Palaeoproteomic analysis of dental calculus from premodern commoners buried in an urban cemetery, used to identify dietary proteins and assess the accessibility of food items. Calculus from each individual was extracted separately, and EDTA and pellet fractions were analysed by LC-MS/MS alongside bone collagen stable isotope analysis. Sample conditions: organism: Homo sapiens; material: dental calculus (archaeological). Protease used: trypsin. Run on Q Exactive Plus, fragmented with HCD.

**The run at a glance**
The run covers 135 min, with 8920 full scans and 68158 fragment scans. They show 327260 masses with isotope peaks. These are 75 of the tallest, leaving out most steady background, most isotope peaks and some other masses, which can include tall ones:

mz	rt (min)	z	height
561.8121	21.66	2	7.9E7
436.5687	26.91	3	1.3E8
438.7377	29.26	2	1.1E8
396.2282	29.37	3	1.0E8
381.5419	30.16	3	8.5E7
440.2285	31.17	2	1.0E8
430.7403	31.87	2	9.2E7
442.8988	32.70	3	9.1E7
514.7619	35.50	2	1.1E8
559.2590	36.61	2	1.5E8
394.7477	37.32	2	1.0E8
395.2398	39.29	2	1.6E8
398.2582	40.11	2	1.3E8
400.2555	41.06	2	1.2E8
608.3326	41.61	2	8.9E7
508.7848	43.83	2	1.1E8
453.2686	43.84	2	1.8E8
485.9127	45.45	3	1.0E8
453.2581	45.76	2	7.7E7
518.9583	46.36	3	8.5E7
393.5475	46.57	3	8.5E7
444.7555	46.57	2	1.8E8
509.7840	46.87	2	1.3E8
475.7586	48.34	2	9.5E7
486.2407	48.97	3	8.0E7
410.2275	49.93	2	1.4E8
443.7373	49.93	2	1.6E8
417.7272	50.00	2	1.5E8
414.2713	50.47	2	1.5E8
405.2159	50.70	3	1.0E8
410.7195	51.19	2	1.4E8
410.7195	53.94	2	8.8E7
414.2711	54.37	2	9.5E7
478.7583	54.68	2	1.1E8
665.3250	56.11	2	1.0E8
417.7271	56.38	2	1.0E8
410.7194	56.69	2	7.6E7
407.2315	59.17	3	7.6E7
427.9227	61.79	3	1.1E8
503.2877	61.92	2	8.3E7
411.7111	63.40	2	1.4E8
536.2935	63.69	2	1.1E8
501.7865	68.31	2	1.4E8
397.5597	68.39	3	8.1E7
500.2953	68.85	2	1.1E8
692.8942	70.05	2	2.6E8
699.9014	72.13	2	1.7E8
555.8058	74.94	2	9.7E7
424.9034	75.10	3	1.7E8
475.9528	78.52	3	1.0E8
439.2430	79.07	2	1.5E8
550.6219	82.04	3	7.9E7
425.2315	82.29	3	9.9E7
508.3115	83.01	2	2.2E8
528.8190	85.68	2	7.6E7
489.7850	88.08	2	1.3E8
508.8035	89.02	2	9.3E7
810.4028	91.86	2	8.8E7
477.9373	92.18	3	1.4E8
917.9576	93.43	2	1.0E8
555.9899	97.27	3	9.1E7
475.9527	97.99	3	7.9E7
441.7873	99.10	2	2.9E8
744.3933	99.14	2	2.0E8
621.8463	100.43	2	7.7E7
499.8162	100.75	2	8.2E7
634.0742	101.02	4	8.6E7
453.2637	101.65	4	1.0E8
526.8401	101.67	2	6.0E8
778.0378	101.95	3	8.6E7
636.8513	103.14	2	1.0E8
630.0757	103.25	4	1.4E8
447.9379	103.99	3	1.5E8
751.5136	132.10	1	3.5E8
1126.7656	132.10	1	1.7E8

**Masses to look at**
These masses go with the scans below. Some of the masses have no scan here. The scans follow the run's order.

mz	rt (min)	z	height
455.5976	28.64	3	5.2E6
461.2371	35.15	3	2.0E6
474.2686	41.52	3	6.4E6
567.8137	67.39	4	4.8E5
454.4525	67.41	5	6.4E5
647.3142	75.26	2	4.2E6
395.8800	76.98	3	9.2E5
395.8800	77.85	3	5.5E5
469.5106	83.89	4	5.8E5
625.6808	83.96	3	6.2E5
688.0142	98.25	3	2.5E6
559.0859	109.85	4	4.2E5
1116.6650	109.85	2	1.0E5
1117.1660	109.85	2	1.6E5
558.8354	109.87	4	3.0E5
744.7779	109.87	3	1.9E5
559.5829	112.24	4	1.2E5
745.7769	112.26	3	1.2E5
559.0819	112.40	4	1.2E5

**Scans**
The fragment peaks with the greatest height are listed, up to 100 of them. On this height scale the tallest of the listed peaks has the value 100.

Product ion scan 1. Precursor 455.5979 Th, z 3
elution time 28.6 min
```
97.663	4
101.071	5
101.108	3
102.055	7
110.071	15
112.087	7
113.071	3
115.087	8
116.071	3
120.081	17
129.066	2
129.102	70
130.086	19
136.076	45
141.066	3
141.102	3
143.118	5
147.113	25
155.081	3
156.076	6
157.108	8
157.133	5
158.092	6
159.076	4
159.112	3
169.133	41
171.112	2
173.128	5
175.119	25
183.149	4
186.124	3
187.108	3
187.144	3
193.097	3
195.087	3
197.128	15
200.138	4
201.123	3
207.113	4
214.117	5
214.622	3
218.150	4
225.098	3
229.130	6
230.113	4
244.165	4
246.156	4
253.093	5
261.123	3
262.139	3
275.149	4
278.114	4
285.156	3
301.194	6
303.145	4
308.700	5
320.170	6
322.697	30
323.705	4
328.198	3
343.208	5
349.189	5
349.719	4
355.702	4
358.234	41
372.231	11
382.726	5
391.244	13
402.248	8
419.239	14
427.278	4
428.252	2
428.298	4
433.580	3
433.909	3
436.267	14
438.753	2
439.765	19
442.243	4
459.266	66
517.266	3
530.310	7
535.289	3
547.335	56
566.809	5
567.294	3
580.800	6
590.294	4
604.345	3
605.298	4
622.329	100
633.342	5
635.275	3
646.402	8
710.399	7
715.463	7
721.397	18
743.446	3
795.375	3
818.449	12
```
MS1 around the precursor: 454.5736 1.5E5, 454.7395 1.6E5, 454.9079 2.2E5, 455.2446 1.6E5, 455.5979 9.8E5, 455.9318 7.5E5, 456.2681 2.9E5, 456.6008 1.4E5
Identified fragments: 175.119 (y1 +R), 246.156 (y2 +A), 402.248 (y4 +GV), 459.266 (y5 +G), 622.329 (y6 +Y), 721.397 (y7 +V), 818.449 (y8 +P), 320.170 (b2 +RY), 419.239 (b3 +V), 547.335 (b4 +K), 322.697 (b5^2 +P), 372.231 (b6^2 +V), 157.108 (y1-H2O), 158.092 (y1-NH3), 229.130 (y2-NH3), 328.198 (y3-NH3), 442.243 (y5-NH3), 605.298 (y6-NH3), 303.145 (b2-NH3), 530.310 (b4-NH3), 391.244 (a3), 143.118 (internal VA-CO), 169.133 (internal PV-CO), 171.112 (internal VA), 197.128 (internal PV), 214.117 (internal GGV), 278.114 (internal YGG), 285.156 (internal GGVA), 101.108 (imm K), 112.087 (imm R-NH3), 136.076 (imm Y)
Interpretation: RYVKPVYGGVAR, 0.99

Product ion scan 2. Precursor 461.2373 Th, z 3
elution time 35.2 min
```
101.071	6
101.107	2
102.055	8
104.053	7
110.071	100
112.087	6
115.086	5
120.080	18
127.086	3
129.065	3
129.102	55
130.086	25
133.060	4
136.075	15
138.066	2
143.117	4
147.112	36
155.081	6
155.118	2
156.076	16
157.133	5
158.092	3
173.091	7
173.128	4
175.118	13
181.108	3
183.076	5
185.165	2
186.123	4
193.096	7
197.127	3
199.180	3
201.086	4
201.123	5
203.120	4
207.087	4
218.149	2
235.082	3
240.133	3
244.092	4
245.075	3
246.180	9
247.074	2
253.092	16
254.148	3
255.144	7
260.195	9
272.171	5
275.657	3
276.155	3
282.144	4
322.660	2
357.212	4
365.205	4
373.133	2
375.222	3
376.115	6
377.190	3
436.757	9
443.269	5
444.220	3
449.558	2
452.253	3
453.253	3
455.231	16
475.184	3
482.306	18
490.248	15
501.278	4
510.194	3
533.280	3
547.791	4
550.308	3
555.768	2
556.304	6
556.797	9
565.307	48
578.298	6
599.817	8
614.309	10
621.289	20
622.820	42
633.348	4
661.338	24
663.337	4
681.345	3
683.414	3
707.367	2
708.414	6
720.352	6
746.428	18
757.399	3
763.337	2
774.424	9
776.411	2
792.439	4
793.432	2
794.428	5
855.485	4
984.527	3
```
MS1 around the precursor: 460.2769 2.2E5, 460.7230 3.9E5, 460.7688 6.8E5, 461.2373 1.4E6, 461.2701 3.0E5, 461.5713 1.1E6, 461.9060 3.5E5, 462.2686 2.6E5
Identified fragments: 175.118 (y1 +R), 272.171 (y2 +P), 482.306 (y4 +PL), 436.757 (y7^2 +FSR), 501.278 (y8^2 +E), 565.307 (y9^2 +Q), 622.820 (y10^2 +D), 253.092 (b2 +HD), 510.194 (b4 +QE), 555.768 (b9^2), 158.092 (y1-NH3), 255.144 (y2-NH3), 708.414 (y6-NH3), 855.485 (y7-NH3), 984.527 (y8-NH3), 556.304 (y9-H2O^2), 556.797 (y9-NH3^2), 614.309 (y10-NH3^2), 235.082 (b2-H2O), 455.231 (parent-H2O^3), 244.092 (internal DQ), 373.133 (internal DQE), 101.071 (imm Q), 102.055 (imm E), 110.071 (imm H), 112.087 (imm R-NH3), 120.080 (imm F)
Interpretation: HDQEFSRPLPR, 0.98

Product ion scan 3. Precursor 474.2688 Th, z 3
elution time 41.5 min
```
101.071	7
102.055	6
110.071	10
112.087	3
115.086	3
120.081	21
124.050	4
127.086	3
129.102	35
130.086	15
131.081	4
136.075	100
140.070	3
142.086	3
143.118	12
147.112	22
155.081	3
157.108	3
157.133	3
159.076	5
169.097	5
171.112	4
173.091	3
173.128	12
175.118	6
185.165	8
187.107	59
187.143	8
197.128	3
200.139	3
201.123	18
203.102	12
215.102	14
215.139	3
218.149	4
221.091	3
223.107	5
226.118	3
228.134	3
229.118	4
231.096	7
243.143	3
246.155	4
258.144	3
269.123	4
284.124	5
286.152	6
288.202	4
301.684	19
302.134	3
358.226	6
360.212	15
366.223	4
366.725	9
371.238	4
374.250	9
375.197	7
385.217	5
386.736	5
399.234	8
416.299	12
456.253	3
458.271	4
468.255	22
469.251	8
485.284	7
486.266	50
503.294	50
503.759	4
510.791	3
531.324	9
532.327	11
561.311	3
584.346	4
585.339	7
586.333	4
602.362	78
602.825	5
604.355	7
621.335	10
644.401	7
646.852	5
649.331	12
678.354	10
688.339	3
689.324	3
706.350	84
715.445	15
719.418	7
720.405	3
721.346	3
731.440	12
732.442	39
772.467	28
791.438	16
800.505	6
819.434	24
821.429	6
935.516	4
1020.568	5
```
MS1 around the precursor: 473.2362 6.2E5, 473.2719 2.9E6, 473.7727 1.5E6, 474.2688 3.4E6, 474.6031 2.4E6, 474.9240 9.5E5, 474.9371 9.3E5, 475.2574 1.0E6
Identified fragments: 147.112 (y1 +K), 218.149 (y2 +A), 374.250 (y3 +R), 503.294 (y4 +E), 602.362 (y5 +V), 301.684 (y5^2), 715.445 (y6 +L), 358.226 (y6^2), 772.467 (y7 +G), 386.736 (y7^2), 286.152 (b2 +RE), 399.234 (b3 +I), 486.266 (b4 +S), 649.331 (b5 +Y), 706.350 (b6 +G), 819.434 (b7 +L), 129.102 (y1-H2O), 130.086 (y1-NH3), 200.139 (y2-H2O), 201.123 (y2-NH3), 485.284 (y4-H2O), 243.143 (y4-H2O^2), 584.346 (y5-H2O), 585.339 (y5-NH3), 269.123 (b2-NH3), 468.255 (b4-H2O), 688.339 (b6-H2O), 689.324 (b6-NH3), 371.238 (a3), 458.271 (a4), 621.335 (a5), 678.354 (a6), 791.438 (a7), 143.118 (internal GL-CO), 171.112 (internal GL), 221.091 (internal YG), 229.118 (internal VE), 385.217 (internal VER), 456.253 (internal VERA), 102.055 (imm E), 112.087 (imm R-NH3), 136.075 (imm Y)
Interpretation: REISYGLVERAK, 0.99

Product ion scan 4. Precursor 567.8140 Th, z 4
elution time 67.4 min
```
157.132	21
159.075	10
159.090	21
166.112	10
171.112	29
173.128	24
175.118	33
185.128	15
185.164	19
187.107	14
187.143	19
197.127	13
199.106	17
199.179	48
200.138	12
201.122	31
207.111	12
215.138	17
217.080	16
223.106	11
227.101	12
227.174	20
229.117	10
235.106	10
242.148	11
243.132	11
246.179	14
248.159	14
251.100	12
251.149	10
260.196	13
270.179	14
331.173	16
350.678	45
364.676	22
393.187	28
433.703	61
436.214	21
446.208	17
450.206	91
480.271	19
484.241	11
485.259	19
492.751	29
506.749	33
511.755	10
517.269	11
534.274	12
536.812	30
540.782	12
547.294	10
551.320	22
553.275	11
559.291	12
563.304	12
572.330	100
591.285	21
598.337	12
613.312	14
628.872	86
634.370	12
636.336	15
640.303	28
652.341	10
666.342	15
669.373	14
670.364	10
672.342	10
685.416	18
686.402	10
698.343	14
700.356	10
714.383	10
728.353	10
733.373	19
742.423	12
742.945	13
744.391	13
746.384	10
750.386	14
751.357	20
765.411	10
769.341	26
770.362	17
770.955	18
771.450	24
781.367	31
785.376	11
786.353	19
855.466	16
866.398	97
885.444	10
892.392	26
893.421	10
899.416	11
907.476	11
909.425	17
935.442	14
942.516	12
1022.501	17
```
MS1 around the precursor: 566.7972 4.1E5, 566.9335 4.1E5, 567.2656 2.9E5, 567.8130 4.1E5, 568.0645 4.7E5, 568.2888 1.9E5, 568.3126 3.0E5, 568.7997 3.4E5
Identified fragments: 175.118 (y1 +R), 686.402 (y6), 480.271 (y9^2 +SSV), 536.812 (y10^2 +L), 572.330 (y11^2 +A), 628.872 (y12^2 +I), 685.416 (y13^2 +I), 770.955 (y15^2 +GN), 591.285 (b5), 728.353 (b6 +H), 364.676 (b6^2), 785.376 (b7 +G), 393.187 (b7^2), 899.416 (b8 +N), 450.206 (b8^2), 506.749 (b9^2 +I), 598.337 (y5-NH3), 669.373 (y6-NH3), 855.466 (y8-NH3), 942.516 (y9-NH3), 733.373 (b14-H2O^2), 771.450 (y15^2 iso1)
Interpretation: FRTQ[Deamidated]GHGNIIALSSVAGQRVR, 0.95

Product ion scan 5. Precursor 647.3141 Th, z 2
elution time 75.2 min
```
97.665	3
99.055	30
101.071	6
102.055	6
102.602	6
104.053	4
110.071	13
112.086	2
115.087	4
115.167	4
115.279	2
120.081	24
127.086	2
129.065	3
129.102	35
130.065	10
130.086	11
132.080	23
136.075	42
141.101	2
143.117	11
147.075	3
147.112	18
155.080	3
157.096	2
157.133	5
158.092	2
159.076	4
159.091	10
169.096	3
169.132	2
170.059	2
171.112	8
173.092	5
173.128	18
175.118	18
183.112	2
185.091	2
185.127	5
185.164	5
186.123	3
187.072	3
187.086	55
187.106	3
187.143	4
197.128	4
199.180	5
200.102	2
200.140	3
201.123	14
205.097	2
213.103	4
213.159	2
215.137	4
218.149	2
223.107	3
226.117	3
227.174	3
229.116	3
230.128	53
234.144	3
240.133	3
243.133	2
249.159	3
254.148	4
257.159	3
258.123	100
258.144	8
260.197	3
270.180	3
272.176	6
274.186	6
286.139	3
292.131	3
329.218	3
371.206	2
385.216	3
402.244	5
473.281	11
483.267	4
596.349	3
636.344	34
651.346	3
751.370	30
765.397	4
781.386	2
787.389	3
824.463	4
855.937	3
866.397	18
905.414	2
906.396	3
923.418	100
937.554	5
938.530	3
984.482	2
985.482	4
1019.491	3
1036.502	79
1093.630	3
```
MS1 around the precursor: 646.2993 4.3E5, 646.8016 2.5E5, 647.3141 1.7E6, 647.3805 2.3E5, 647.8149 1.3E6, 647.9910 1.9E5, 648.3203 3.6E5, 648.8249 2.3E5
Identified fragments: 175.118 (y1 +R), 274.186 (y2 +V), 402.244 (y3 +Q), 473.281 (y4 +A), 636.344 (y5 +Y), 751.370 (y6 +D), 866.397 (y7 +D), 923.418 (y8 +G), 1036.502 (y9 +L), 258.123 (b2 +AW), 371.206 (b3 +L), 158.092 (y1-NH3), 257.159 (y2-NH3), 385.216 (y3-NH3), 905.414 (y8-H2O), 906.396 (y8-NH3), 230.128 (a2), 143.117 (internal LG-CO), 171.112 (internal LG), 200.102 (internal AQ), 286.139 (internal LGD), 101.071 (imm Q), 112.086 (imm R-NH3), 136.075 (imm Y), 159.091 (imm W)
Interpretation: AWLGDDYAQVR, 0.99

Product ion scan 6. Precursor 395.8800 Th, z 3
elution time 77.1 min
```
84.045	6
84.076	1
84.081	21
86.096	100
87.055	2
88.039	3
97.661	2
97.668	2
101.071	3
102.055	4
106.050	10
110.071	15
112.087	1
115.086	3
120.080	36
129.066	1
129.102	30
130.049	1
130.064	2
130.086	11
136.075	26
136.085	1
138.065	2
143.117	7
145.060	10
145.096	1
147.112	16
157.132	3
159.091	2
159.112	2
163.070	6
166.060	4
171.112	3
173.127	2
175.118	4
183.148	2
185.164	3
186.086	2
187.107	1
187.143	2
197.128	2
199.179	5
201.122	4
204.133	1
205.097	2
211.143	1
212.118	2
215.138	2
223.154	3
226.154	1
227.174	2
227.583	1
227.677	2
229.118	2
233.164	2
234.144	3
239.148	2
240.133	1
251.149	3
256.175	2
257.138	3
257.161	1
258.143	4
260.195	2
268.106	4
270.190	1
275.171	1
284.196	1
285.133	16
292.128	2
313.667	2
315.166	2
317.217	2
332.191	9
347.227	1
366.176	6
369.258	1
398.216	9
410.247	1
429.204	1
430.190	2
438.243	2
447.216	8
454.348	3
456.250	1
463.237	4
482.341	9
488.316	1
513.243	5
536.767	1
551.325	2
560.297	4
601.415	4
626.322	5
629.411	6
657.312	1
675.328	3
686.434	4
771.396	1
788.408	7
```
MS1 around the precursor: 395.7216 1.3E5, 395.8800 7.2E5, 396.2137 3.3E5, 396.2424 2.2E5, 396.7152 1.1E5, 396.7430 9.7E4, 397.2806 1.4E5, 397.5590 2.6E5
Identified fragments: 147.112 (y1 +K), 275.171 (y2 +Q), 332.191 (y3 +G), 447.216 (y4 +N[Deamidated]), 560.297 (y5 +L), 675.328 (y6 +D), 788.408 (y7 +I), 463.237 (y8^2 +H), 536.767 (y9^2 +F), 398.216 (b3 +LFH), 626.322 (b5 +ID), 313.667 (b5^2), 129.102 (y1-H2O), 130.086 (y1-NH3), 258.143 (y2-NH3), 315.166 (y3-NH3), 429.204 (y4-H2O), 430.190 (y4-NH3), 657.312 (y6-H2O), 233.164 (a2), 186.086 (internal GQ), 201.122 (internal ID-CO), 223.154 (internal HI-CO), 229.118 (internal ID), 251.149 (internal HI), 257.138 (internal FH-CO), 285.133 (internal FH), 366.176 (internal HID), 513.243 (internal FHID), 84.045 (imm Q-NH3), 84.081 (imm K-NH3), 86.096 (imm L/I), 88.039 (imm D), 101.071 (imm Q), 110.071 (imm H), 120.080 (imm F)
Interpretation: LFHIDLN[Deamidated]GQK, 0.99

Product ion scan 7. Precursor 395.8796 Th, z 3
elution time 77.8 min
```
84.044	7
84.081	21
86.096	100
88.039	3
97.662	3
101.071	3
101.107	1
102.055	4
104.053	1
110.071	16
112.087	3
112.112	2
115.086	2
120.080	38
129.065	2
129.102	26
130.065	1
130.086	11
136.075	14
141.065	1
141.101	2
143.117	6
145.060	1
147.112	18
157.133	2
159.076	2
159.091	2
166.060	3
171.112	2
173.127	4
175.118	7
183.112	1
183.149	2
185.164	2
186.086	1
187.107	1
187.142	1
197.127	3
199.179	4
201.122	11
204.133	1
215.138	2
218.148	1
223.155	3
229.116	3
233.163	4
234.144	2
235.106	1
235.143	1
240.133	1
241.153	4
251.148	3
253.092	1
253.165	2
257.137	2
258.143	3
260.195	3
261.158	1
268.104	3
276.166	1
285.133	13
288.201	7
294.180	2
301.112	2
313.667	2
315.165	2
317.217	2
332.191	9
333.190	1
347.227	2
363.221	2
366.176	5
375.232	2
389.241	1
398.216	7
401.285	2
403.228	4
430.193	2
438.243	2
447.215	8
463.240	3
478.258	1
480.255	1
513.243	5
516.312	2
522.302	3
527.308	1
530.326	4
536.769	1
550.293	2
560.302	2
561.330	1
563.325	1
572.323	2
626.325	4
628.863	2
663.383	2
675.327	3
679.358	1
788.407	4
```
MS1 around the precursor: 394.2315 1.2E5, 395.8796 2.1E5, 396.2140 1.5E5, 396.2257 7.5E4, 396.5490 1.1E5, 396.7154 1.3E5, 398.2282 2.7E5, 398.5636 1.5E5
Same precursor as scan 6. Recurring here: that scan's y1, y3, y4, y5, y6, y7, y8^2 and y9^2.
Identified fragments: 147.112 (y1 +K), 332.191 (y3 +GQ), 447.215 (y4 +N[Deamidated]), 560.302 (y5 +L), 675.327 (y6 +D), 788.407 (y7 +I), 463.240 (y8^2 +H), 536.769 (y9^2 +F), 261.158 (b2 +LF), 398.216 (b3 +H), 626.325 (b5 +ID), 313.667 (b5^2), 129.102 (y1-H2O), 130.086 (y1-NH3), 258.143 (y2-NH3), 315.165 (y3-NH3), 430.193 (y4-NH3), 233.163 (a2), 186.086 (internal GQ), 201.122 (internal ID-CO), 223.155 (internal HI-CO), 229.116 (internal ID), 251.148 (internal HI), 257.137 (internal FH-CO), 285.133 (internal FH), 301.112 (internal N[Deamidated]GQ), 366.176 (internal HID), 513.243 (internal FHID), 84.044 (imm Q-NH3), 84.081 (imm K-NH3), 86.096 (imm L/I), 88.039 (imm D), 101.071 (imm Q), 101.107 (imm K), 110.071 (imm H), 120.080 (imm F)
Interpretation: LFHIDLN[Deamidated]GQK, 0.99

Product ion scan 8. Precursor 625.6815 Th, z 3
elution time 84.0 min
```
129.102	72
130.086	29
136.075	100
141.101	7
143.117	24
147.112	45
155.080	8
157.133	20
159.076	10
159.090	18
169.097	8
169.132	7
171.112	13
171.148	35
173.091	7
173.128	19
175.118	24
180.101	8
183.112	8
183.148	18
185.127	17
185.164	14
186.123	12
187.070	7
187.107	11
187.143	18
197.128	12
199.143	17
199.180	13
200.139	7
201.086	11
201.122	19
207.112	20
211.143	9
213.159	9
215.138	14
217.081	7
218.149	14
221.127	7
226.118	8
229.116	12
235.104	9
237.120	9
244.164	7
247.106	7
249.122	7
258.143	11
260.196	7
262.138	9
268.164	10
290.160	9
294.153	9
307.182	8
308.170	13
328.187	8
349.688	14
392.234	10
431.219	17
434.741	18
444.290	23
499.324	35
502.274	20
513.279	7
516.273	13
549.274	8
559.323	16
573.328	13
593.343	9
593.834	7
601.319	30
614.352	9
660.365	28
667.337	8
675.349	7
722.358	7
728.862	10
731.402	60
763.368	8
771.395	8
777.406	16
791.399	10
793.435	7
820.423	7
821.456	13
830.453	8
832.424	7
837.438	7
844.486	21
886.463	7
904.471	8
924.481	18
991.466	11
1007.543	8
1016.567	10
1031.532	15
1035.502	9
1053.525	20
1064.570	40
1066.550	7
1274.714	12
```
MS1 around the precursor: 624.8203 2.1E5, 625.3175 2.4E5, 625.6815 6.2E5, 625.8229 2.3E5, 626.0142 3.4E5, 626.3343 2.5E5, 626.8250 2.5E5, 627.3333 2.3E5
Identified fragments: 175.118 (y1 +R), 444.290 (y4 +VVA), 559.323 (y5 +D), 660.365 (y6 +T), 731.402 (y7 +A), 844.486 (y8 +I), 1007.543 (y9 +Y), 1064.570 (y10 +G), 1274.714 (y12 +PL), 171.112 (b2 +GL), 308.170 (b3 +H), 601.319 (b6 +VGH), 349.688 (b7^2 +P), 434.741 (b9^2 +LG), 1031.532 (b10 +Y), 516.273 (b10^2), 290.160 (b3-H2O), 143.117 (a2), 573.328 (a6), 268.164 (internal PLG), 294.153 (internal HVG), 136.075 (imm Y)
Interpretation: GLHVGHPLGYIATDVVAR, 0.99

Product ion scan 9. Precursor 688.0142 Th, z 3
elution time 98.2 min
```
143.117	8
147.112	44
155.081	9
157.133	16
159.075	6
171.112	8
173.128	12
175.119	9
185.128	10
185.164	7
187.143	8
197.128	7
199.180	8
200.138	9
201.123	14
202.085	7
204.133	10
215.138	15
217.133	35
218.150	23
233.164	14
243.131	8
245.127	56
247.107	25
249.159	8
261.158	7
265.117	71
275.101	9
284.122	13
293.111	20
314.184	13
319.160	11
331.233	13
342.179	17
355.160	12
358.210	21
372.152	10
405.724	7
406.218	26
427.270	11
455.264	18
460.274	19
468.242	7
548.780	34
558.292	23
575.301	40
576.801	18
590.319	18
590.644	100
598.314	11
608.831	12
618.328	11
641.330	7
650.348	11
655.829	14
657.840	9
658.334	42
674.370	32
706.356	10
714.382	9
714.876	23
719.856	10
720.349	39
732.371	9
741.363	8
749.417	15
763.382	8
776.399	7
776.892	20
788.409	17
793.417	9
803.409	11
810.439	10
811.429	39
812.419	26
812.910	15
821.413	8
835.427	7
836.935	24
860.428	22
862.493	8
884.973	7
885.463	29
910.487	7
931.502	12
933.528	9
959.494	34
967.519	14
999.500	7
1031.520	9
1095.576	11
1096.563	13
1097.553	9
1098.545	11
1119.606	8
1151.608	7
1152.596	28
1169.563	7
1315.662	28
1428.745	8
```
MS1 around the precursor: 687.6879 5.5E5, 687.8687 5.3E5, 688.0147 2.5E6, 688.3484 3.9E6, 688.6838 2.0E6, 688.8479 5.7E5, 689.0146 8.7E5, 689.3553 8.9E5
Identified fragments: 147.112 (y1 +K), 218.150 (y2 +A), 331.233 (y3 +L), 460.274 (y4 +E), 575.301 (y5 +N[Deamidated]), 674.370 (y6 +V), 811.429 (y7 +H), 406.218 (y7^2), 967.519 (y9 +GV), 1095.576 (y11 +GA), 1152.596 (y12 +G), 576.801 (y12^2), 1315.662 (y13 +Y), 658.334 (y13^2), 1428.745 (y14 +I), 714.876 (y14^2), 788.409 (y15^2 +F), 836.935 (y16^2 +P), 558.292 (y16^3), 885.463 (y17^2 +P), 590.644 (y17^3), 293.111 (b2 +EY), 200.138 (y2-H2O), 201.123 (y2-NH3), 793.417 (y7-H2O), 706.356 (y14-NH3^2), 275.101 (b2-H2O), 372.152 (b3-H2O), 265.117 (a2), 1031.520 (parent^2), 342.179 (internal PPF), 358.210 (internal PFI), 455.264 (internal PPFI), 618.328 (internal PPFIY)
Interpretation: EYPPFIYGGAGVHVN[Deamidated]ELAK, 0.99

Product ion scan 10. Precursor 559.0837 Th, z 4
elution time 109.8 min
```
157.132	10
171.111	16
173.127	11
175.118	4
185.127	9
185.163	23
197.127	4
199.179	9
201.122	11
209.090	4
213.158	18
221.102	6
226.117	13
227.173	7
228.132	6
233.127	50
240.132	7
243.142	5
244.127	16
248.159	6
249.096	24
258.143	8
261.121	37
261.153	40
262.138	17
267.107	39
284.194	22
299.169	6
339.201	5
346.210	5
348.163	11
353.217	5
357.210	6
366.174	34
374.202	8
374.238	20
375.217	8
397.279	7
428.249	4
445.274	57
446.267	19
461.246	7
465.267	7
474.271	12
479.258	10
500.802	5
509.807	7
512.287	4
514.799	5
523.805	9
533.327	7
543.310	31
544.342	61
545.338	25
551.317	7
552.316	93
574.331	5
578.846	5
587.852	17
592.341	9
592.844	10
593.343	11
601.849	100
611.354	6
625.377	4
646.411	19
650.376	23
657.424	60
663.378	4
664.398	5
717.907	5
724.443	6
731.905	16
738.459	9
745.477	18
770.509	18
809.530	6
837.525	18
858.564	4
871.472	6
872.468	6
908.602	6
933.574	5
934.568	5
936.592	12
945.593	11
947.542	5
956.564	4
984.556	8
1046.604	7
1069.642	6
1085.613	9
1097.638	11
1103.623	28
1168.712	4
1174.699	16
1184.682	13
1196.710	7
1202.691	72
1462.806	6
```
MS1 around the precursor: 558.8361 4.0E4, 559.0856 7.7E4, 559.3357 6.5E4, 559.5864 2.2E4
Identified fragments: 261.153 (y2 +NK), 374.238 (y3 +L), 445.274 (y4 +A), 544.342 (y5 +V), 657.424 (y6 +L), 770.509 (y7 +I), 933.574 (y8 +Y), 267.107 (b2 +EH), 366.174 (b3 +V), 479.258 (b4 +L), 240.132 (b4^2), 592.341 (b5 +L), 663.378 (b6 +A), 947.542 (b8 +RQ), 474.271 (b8^2), 1046.604 (b9 +V), 523.805 (b9^2), 1103.623 (b10 +G), 552.316 (b10^2), 1202.691 (b11 +V), 601.849 (b11^2), 650.376 (b12^2 +P), 1462.806 (b13 +Y), 731.905 (b13^2), 243.142 (y2-H2O), 244.127 (y2-NH3), 357.210 (y3-NH3), 428.249 (y4-NH3), 249.096 (b2-H2O), 348.163 (b3-H2O), 461.246 (b4-H2O), 574.331 (b5-H2O), 465.267 (b8-H2O^2), 514.799 (b9-H2O^2), 1085.613 (b10-H2O), 543.310 (b10-H2O^2), 1184.682 (b11-H2O), 592.844 (b11-H2O^2), 1174.699 (a11), 157.132 (internal LA-CO), 171.111 (internal VA), 185.127 (internal LA), 185.163 (internal VL-CO), 197.127 (internal VP), 199.179 (internal LL-CO), 213.158 (internal VL), 227.173 (internal LL), 228.132 (internal QV), 233.127 (internal PY-CO), 261.121 (internal PY), 284.194 (internal LVA), 299.169 (internal ALN), 353.217 (internal VGVP), 374.202 (internal PYI), 397.279 (internal VLLA), 593.343 (b11-H2O^2 iso1)
Interpretation: EHVLLARQVGVPYILVALNK at M+1, 0.90

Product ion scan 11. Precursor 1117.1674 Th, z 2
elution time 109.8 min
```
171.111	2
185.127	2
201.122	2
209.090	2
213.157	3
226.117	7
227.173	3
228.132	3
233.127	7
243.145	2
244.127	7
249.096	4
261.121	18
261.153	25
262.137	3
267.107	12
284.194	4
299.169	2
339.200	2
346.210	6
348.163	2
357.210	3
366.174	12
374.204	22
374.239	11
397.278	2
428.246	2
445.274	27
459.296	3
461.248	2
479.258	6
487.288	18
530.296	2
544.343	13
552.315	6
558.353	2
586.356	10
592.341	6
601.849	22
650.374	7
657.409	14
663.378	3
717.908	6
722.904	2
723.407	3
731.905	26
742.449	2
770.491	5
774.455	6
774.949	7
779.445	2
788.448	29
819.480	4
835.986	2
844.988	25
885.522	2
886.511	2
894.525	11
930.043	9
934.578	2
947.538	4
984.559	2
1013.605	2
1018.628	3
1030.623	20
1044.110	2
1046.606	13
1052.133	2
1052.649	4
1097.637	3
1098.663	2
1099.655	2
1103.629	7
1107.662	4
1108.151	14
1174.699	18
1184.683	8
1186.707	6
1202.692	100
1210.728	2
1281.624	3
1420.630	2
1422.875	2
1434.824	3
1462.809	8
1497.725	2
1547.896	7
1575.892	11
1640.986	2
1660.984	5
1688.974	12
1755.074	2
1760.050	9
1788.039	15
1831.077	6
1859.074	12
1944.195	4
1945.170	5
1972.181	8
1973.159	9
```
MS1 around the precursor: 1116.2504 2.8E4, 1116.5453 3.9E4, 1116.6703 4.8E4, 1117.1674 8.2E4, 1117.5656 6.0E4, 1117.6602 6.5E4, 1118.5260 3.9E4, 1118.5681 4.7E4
Identified fragments: 261.153 (y2 +NK), 374.239 (y3 +L), 445.274 (y4 +A), 544.343 (y5 +V), 1030.623 (y9), 1186.707 (y11 +GV), 1640.986 (y15), 1052.133 (y19^2), 267.107 (b2 +EH), 366.174 (b3 +V), 479.258 (b4 +L), 592.341 (b5 +L), 663.378 (b6 +A), 819.480 (b7 +R), 947.538 (b8 +Q), 1046.606 (b9 +V), 1103.629 (b10 +G), 552.315 (b10^2), 1202.692 (b11 +V), 601.849 (b11^2), 650.374 (b12^2 +P), 1462.809 (b13 +Y), 731.905 (b13^2), 1575.892 (b14 +I), 788.448 (b14^2), 1688.974 (b15 +L), 844.988 (b15^2), 1788.039 (b16 +V), 894.525 (b16^2), 1859.074 (b17 +A), 930.043 (b17^2), 243.145 (y2-H2O), 244.127 (y2-NH3), 357.210 (y3-NH3), 428.246 (y4-NH3), 1013.605 (y9-NH3), 249.096 (b2-H2O), 348.163 (b3-H2O), 461.248 (b4-H2O), 1184.683 (b11-H2O), 722.904 (b13-H2O^2), 779.445 (b14-H2O^2), 835.986 (b15-H2O^2), 885.522 (b16-H2O^2), 1174.699 (a11), 1547.896 (a14), 1660.984 (a15), 1760.050 (a16), 1831.077 (a17), 1107.662 (parent-H2O^2), 1108.151 (parent-NH3^2), 171.111 (internal VA), 185.127 (internal LA), 213.157 (internal VL), 227.173 (internal LL), 228.132 (internal QV), 233.127 (internal PY-CO), 261.121 (internal PY), 284.194 (internal LVA), 299.169 (internal ALN), 374.204 (internal PYI), 397.278 (internal VLLA), 487.288 (internal PYIL), 586.356 (internal PYILV), 723.407 (b13-H2O^2 iso1)
Interpretation: EHVLLARQVGVPYILVALNK at M+1, 0.99

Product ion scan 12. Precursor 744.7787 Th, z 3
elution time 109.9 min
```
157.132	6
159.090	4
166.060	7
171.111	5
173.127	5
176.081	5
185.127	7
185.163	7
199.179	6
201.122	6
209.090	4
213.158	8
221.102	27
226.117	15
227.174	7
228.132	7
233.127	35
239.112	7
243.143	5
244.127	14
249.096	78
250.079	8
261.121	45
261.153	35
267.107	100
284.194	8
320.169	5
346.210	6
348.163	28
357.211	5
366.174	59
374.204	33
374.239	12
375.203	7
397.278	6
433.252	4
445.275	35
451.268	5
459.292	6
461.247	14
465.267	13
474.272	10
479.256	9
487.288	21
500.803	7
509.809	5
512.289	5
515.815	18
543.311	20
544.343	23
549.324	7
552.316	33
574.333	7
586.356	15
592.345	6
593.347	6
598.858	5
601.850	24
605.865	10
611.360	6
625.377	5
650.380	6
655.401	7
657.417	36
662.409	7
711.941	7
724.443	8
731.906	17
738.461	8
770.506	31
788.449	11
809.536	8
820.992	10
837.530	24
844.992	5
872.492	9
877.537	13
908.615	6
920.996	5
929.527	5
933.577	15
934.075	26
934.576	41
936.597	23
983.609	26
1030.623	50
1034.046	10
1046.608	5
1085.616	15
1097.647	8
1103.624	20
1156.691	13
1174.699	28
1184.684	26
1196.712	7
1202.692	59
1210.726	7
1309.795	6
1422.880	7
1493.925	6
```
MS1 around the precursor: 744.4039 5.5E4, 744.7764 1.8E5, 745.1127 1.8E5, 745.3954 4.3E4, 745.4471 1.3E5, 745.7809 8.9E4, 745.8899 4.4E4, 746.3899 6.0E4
Identified fragments: 261.153 (y2 +NK), 374.239 (y3 +L), 445.275 (y4 +A), 544.343 (y5 +V), 770.506 (y7 +IL), 933.577 (y8 +Y), 1030.623 (y9 +P), 515.815 (y9^2), 820.992 (y15^2), 877.537 (y16^2 +L), 934.075 (y17^2 +L), 983.609 (y18^2 +V), 267.107 (b2 +EH), 366.174 (b3 +V), 479.256 (b4 +L), 592.345 (b5 +L), 474.272 (b8^2 +ARQ), 1046.608 (b9 +V), 1103.624 (b10 +G), 552.316 (b10^2), 1202.692 (b11 +V), 601.850 (b11^2), 650.380 (b12^2 +P), 731.906 (b13^2 +Y), 788.449 (b14^2 +I), 844.992 (b15^2 +L), 243.143 (y2-H2O), 244.127 (y2-NH3), 357.211 (y3-NH3), 249.096 (b2-H2O), 348.163 (b3-H2O), 461.247 (b4-H2O), 574.333 (b5-H2O), 929.527 (b8-H2O), 465.267 (b8-H2O^2), 1085.616 (b10-H2O), 543.311 (b10-H2O^2), 1184.684 (b11-H2O), 239.112 (a2), 1174.699 (a11), 157.132 (internal LA-CO), 171.111 (internal VA), 185.127 (internal LA), 185.163 (internal VL-CO), 199.179 (internal LL-CO), 213.158 (internal VL), 227.174 (internal LL), 228.132 (internal QV), 233.127 (internal PY-CO), 261.121 (internal PY), 284.194 (internal LVA), 374.204 (internal PYI), 397.278 (internal VLLA), 487.288 (internal PYIL), 586.356 (internal PYILV), 934.576 (y17^2 iso1)
Interpretation: EHVLLARQVGVPYILVALNK, 0.99

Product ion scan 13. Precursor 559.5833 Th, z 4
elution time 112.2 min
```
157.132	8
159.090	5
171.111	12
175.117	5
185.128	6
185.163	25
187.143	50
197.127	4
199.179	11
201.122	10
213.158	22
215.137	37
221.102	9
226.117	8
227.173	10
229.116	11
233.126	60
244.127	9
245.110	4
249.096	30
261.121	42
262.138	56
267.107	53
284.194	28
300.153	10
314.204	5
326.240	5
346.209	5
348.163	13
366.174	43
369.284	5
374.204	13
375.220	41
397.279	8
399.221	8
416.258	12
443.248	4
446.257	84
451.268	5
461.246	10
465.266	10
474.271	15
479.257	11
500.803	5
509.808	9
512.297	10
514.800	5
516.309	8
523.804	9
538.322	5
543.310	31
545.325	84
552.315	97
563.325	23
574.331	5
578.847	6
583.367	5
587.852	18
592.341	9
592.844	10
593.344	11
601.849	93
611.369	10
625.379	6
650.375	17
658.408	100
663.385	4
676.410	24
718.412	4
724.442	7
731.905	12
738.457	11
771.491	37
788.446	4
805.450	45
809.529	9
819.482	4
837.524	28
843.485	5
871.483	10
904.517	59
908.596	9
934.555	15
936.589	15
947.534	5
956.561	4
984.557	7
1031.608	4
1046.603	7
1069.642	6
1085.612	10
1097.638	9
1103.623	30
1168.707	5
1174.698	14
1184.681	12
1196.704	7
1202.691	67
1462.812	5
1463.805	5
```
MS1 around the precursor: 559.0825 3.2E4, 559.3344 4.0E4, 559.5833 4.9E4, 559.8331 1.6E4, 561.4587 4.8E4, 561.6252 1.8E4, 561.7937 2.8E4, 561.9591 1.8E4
Identified fragments: 262.138 (y2 +N[Deamidated]K), 375.220 (y3 +L), 446.257 (y4 +A), 545.325 (y5 +V), 658.408 (y6 +L), 771.491 (y7 +I), 934.555 (y8 +Y), 1031.608 (y9 +P), 516.309 (y9^2), 267.107 (b2 +EH), 366.174 (b3 +V), 479.257 (b4 +L), 592.341 (b5 +L), 819.482 (b7 +AR), 947.534 (b8 +Q), 474.271 (b8^2), 1046.603 (b9 +V), 523.804 (b9^2), 1103.623 (b10 +G), 552.315 (b10^2), 1202.691 (b11 +V), 601.849 (b11^2), 650.375 (b12^2 +P), 1462.812 (b13 +Y), 731.905 (b13^2), 788.446 (b14^2 +I), 244.127 (y2-H2O), 245.110 (y2-NH3), 249.096 (b2-H2O), 348.163 (b3-H2O), 461.246 (b4-H2O), 574.331 (b5-H2O), 465.266 (b8-H2O^2), 514.800 (b9-H2O^2), 1085.612 (b10-H2O), 543.310 (b10-H2O^2), 1184.681 (b11-H2O), 592.844 (b11-H2O^2), 1174.698 (a11), 157.132 (internal LA-CO), 171.111 (internal VA), 185.128 (internal LA), 185.163 (internal VL-CO), 197.127 (internal VP), 199.179 (internal LL-CO), 201.122 (internal LN[Deamidated]-CO), 213.158 (internal VL), 227.173 (internal LL), 229.116 (internal LN[Deamidated]), 233.126 (internal PY-CO), 261.121 (internal PY), 284.194 (internal LVA), 300.153 (internal ALN[Deamidated]), 326.240 (internal VLL), 374.204 (internal PYI), 397.279 (internal VLLA), 399.221 (internal VALN[Deamidated]), 593.344 (b11-H2O^2 iso1), 1463.805 (b13 iso1)
Interpretation: EHVLLARQVGVPYILVALN[Deamidated]K at M+2, 0.90

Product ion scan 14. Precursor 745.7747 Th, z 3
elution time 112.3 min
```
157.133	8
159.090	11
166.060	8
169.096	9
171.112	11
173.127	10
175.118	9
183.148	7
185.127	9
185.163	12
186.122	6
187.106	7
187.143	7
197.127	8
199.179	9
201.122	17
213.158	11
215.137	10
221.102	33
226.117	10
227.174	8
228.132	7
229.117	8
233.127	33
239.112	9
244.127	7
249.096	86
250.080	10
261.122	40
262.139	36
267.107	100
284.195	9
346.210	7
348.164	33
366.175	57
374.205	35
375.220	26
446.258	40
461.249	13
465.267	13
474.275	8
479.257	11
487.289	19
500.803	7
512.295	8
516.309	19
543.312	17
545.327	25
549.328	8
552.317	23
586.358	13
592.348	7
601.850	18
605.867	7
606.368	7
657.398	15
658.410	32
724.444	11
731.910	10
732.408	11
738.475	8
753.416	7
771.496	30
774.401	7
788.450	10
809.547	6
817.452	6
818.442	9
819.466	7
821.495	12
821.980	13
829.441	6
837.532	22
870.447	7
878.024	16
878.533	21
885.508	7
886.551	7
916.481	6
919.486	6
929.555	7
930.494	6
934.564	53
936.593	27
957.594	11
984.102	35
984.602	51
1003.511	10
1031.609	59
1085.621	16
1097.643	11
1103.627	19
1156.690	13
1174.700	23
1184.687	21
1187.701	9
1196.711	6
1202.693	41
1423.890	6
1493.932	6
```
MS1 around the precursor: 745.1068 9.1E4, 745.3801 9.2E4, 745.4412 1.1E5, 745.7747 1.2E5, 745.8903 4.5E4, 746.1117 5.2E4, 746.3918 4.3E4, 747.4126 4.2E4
Identified fragments: 262.139 (y2 +N[Deamidated]K), 375.220 (y3 +L), 446.258 (y4 +A), 545.327 (y5 +V), 658.410 (y6 +L), 771.496 (y7 +I), 934.564 (y8 +Y), 1031.609 (y9 +P), 516.309 (y9^2), 1187.701 (y11 +GV), 821.495 (y15^2), 878.024 (y16^2 +L), 984.102 (y18^2 +VL), 267.107 (b2 +EH), 366.175 (b3 +V), 479.257 (b4 +L), 592.348 (b5 +L), 474.275 (b8^2 +ARQ), 1103.627 (b10 +VG), 552.317 (b10^2), 1202.693 (b11 +V), 601.850 (b11^2), 731.910 (b13^2 +PY), 788.450 (b14^2 +I), 244.127 (y2-H2O), 249.096 (b2-H2O), 348.164 (b3-H2O), 461.249 (b4-H2O), 465.267 (b8-H2O^2), 1085.621 (b10-H2O), 543.312 (b10-H2O^2), 1184.687 (b11-H2O), 239.112 (a2), 1174.700 (a11), 157.133 (internal LA-CO), 171.112 (internal VA), 185.127 (internal LA), 185.163 (internal VL-CO), 197.127 (internal VP), 199.179 (internal LL-CO), 201.122 (internal LN[Deamidated]-CO), 213.158 (internal VL), 227.174 (internal LL), 228.132 (internal QV), 229.117 (internal LN[Deamidated]), 233.127 (internal PY-CO), 261.122 (internal PY), 284.195 (internal LVA), 374.205 (internal PYI), 487.289 (internal PYIL), 586.358 (internal PYILV), 657.398 (internal PYILVA), 732.408 (b13^2 iso1), 878.533 (y16^2 iso1), 984.602 (y18^2 iso1)
Interpretation: EHVLLARQVGVPYILVALN[Deamidated]K at M+2, 0.75

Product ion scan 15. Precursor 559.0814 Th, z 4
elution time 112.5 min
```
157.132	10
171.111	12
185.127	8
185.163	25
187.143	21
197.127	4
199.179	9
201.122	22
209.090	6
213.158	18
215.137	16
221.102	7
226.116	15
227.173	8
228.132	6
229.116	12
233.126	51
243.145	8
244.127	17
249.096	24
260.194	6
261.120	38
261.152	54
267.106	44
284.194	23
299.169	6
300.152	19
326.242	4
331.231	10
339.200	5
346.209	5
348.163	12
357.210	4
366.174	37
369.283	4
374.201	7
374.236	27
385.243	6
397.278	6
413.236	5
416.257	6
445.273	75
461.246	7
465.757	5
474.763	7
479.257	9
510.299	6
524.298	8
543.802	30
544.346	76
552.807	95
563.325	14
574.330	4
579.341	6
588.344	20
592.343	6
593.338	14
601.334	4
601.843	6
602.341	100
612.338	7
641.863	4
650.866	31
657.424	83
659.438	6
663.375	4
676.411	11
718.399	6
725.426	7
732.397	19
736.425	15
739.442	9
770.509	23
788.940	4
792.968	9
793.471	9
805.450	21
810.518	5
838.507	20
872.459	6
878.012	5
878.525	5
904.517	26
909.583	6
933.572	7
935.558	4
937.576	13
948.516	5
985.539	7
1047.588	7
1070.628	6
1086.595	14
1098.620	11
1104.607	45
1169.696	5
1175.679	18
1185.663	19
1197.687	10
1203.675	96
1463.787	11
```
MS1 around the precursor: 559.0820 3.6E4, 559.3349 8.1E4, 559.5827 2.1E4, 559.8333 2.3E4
Compared with scan 12, the neutral mass is about 0.98 Da heavier. Recurring here: scan 12's b4, b5, y2, y3, y4, y5, y7 and y8. Moved by the same mass, divided by the ion's charge: that scan's b8^2 to 474.763, b9 to 1047.588, b10 to 1104.607, b10^2 to 552.807, b11 to 1203.675.
Identified fragments: 261.152 (y2 +NK), 374.236 (y3 +L), 445.273 (y4 +A), 544.346 (y5 +V), 657.424 (y6 +L), 770.509 (y7 +I), 933.572 (y8 +Y), 267.106 (b2 +EH), 366.174 (b3 +V), 479.257 (b4 +L), 592.343 (b5 +L), 663.375 (b6 +A), 948.516 (b8 +RQ[Deamidated]), 474.763 (b8^2), 1047.588 (b9 +V), 524.298 (b9^2), 1104.607 (b10 +G), 552.807 (b10^2), 1203.675 (b11 +V), 602.341 (b11^2), 650.866 (b12^2 +P), 1463.787 (b13 +Y), 732.397 (b13^2), 788.940 (b14^2 +I), 243.145 (y2-H2O), 244.127 (y2-NH3), 357.210 (y3-NH3), 249.096 (b2-H2O), 348.163 (b3-H2O), 461.246 (b4-H2O), 574.330 (b5-H2O), 465.757 (b8-H2O^2), 1086.595 (b10-H2O), 543.802 (b10-H2O^2), 1185.663 (b11-H2O), 593.338 (b11-H2O^2), 641.863 (b12-H2O^2), 1175.679 (a11), 157.132 (internal LA-CO), 171.111 (internal VA), 185.127 (internal LA), 185.163 (internal VL-CO), 197.127 (internal VP), 199.179 (internal LL-CO), 201.122 (internal Q[Deamidated]V-CO), 213.158 (internal VL), 227.173 (internal LL), 228.132 (internal LN), 229.116 (internal Q[Deamidated]V), 233.126 (internal PY-CO), 261.120 (internal PY), 284.194 (internal LVA), 299.169 (internal ALN), 326.242 (internal VLL), 397.278 (internal VLLA)
Interpretation: EHVLLARQ[Deamidated]VGVPYILVALNK, 0.99

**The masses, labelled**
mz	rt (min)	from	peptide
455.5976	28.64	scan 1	RYVKPVYGGVAR
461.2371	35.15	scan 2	HDQEFSRPLPR
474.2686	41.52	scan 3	REISYGLVERAK
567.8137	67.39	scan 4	FRTQ[Deamidated]GHGNIIALSSVAGQRVR
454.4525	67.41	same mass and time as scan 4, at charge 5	FRTQ[Deamidated]GHGNIIALSSVAGQRVR
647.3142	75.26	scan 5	AWLGDDYAQVR
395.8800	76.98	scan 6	LFHIDLN[Deamidated]GQK
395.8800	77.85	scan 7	LFHIDLN[Deamidated]GQK
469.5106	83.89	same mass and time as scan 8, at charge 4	GLHVGHPLGYIATDVVAR
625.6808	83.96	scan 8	GLHVGHPLGYIATDVVAR
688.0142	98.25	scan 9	EYPPFIYGGAGVHVN[Deamidated]ELAK
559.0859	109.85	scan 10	EHVLLARQVGVPYILVALNK at M+1
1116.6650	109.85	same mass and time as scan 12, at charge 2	EHVLLARQVGVPYILVALNK
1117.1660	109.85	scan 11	EHVLLARQVGVPYILVALNK at M+1
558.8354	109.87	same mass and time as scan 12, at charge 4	EHVLLARQVGVPYILVALNK
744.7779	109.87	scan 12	EHVLLARQVGVPYILVALNK
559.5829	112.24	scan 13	EHVLLARQVGVPYILVALN[Deamidated]K at M+2
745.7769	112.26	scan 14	EHVLLARQVGVPYILVALN[Deamidated]K at M+2 (uncertain)
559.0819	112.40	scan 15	EHVLLARQ[Deamidated]VGVPYILVALNK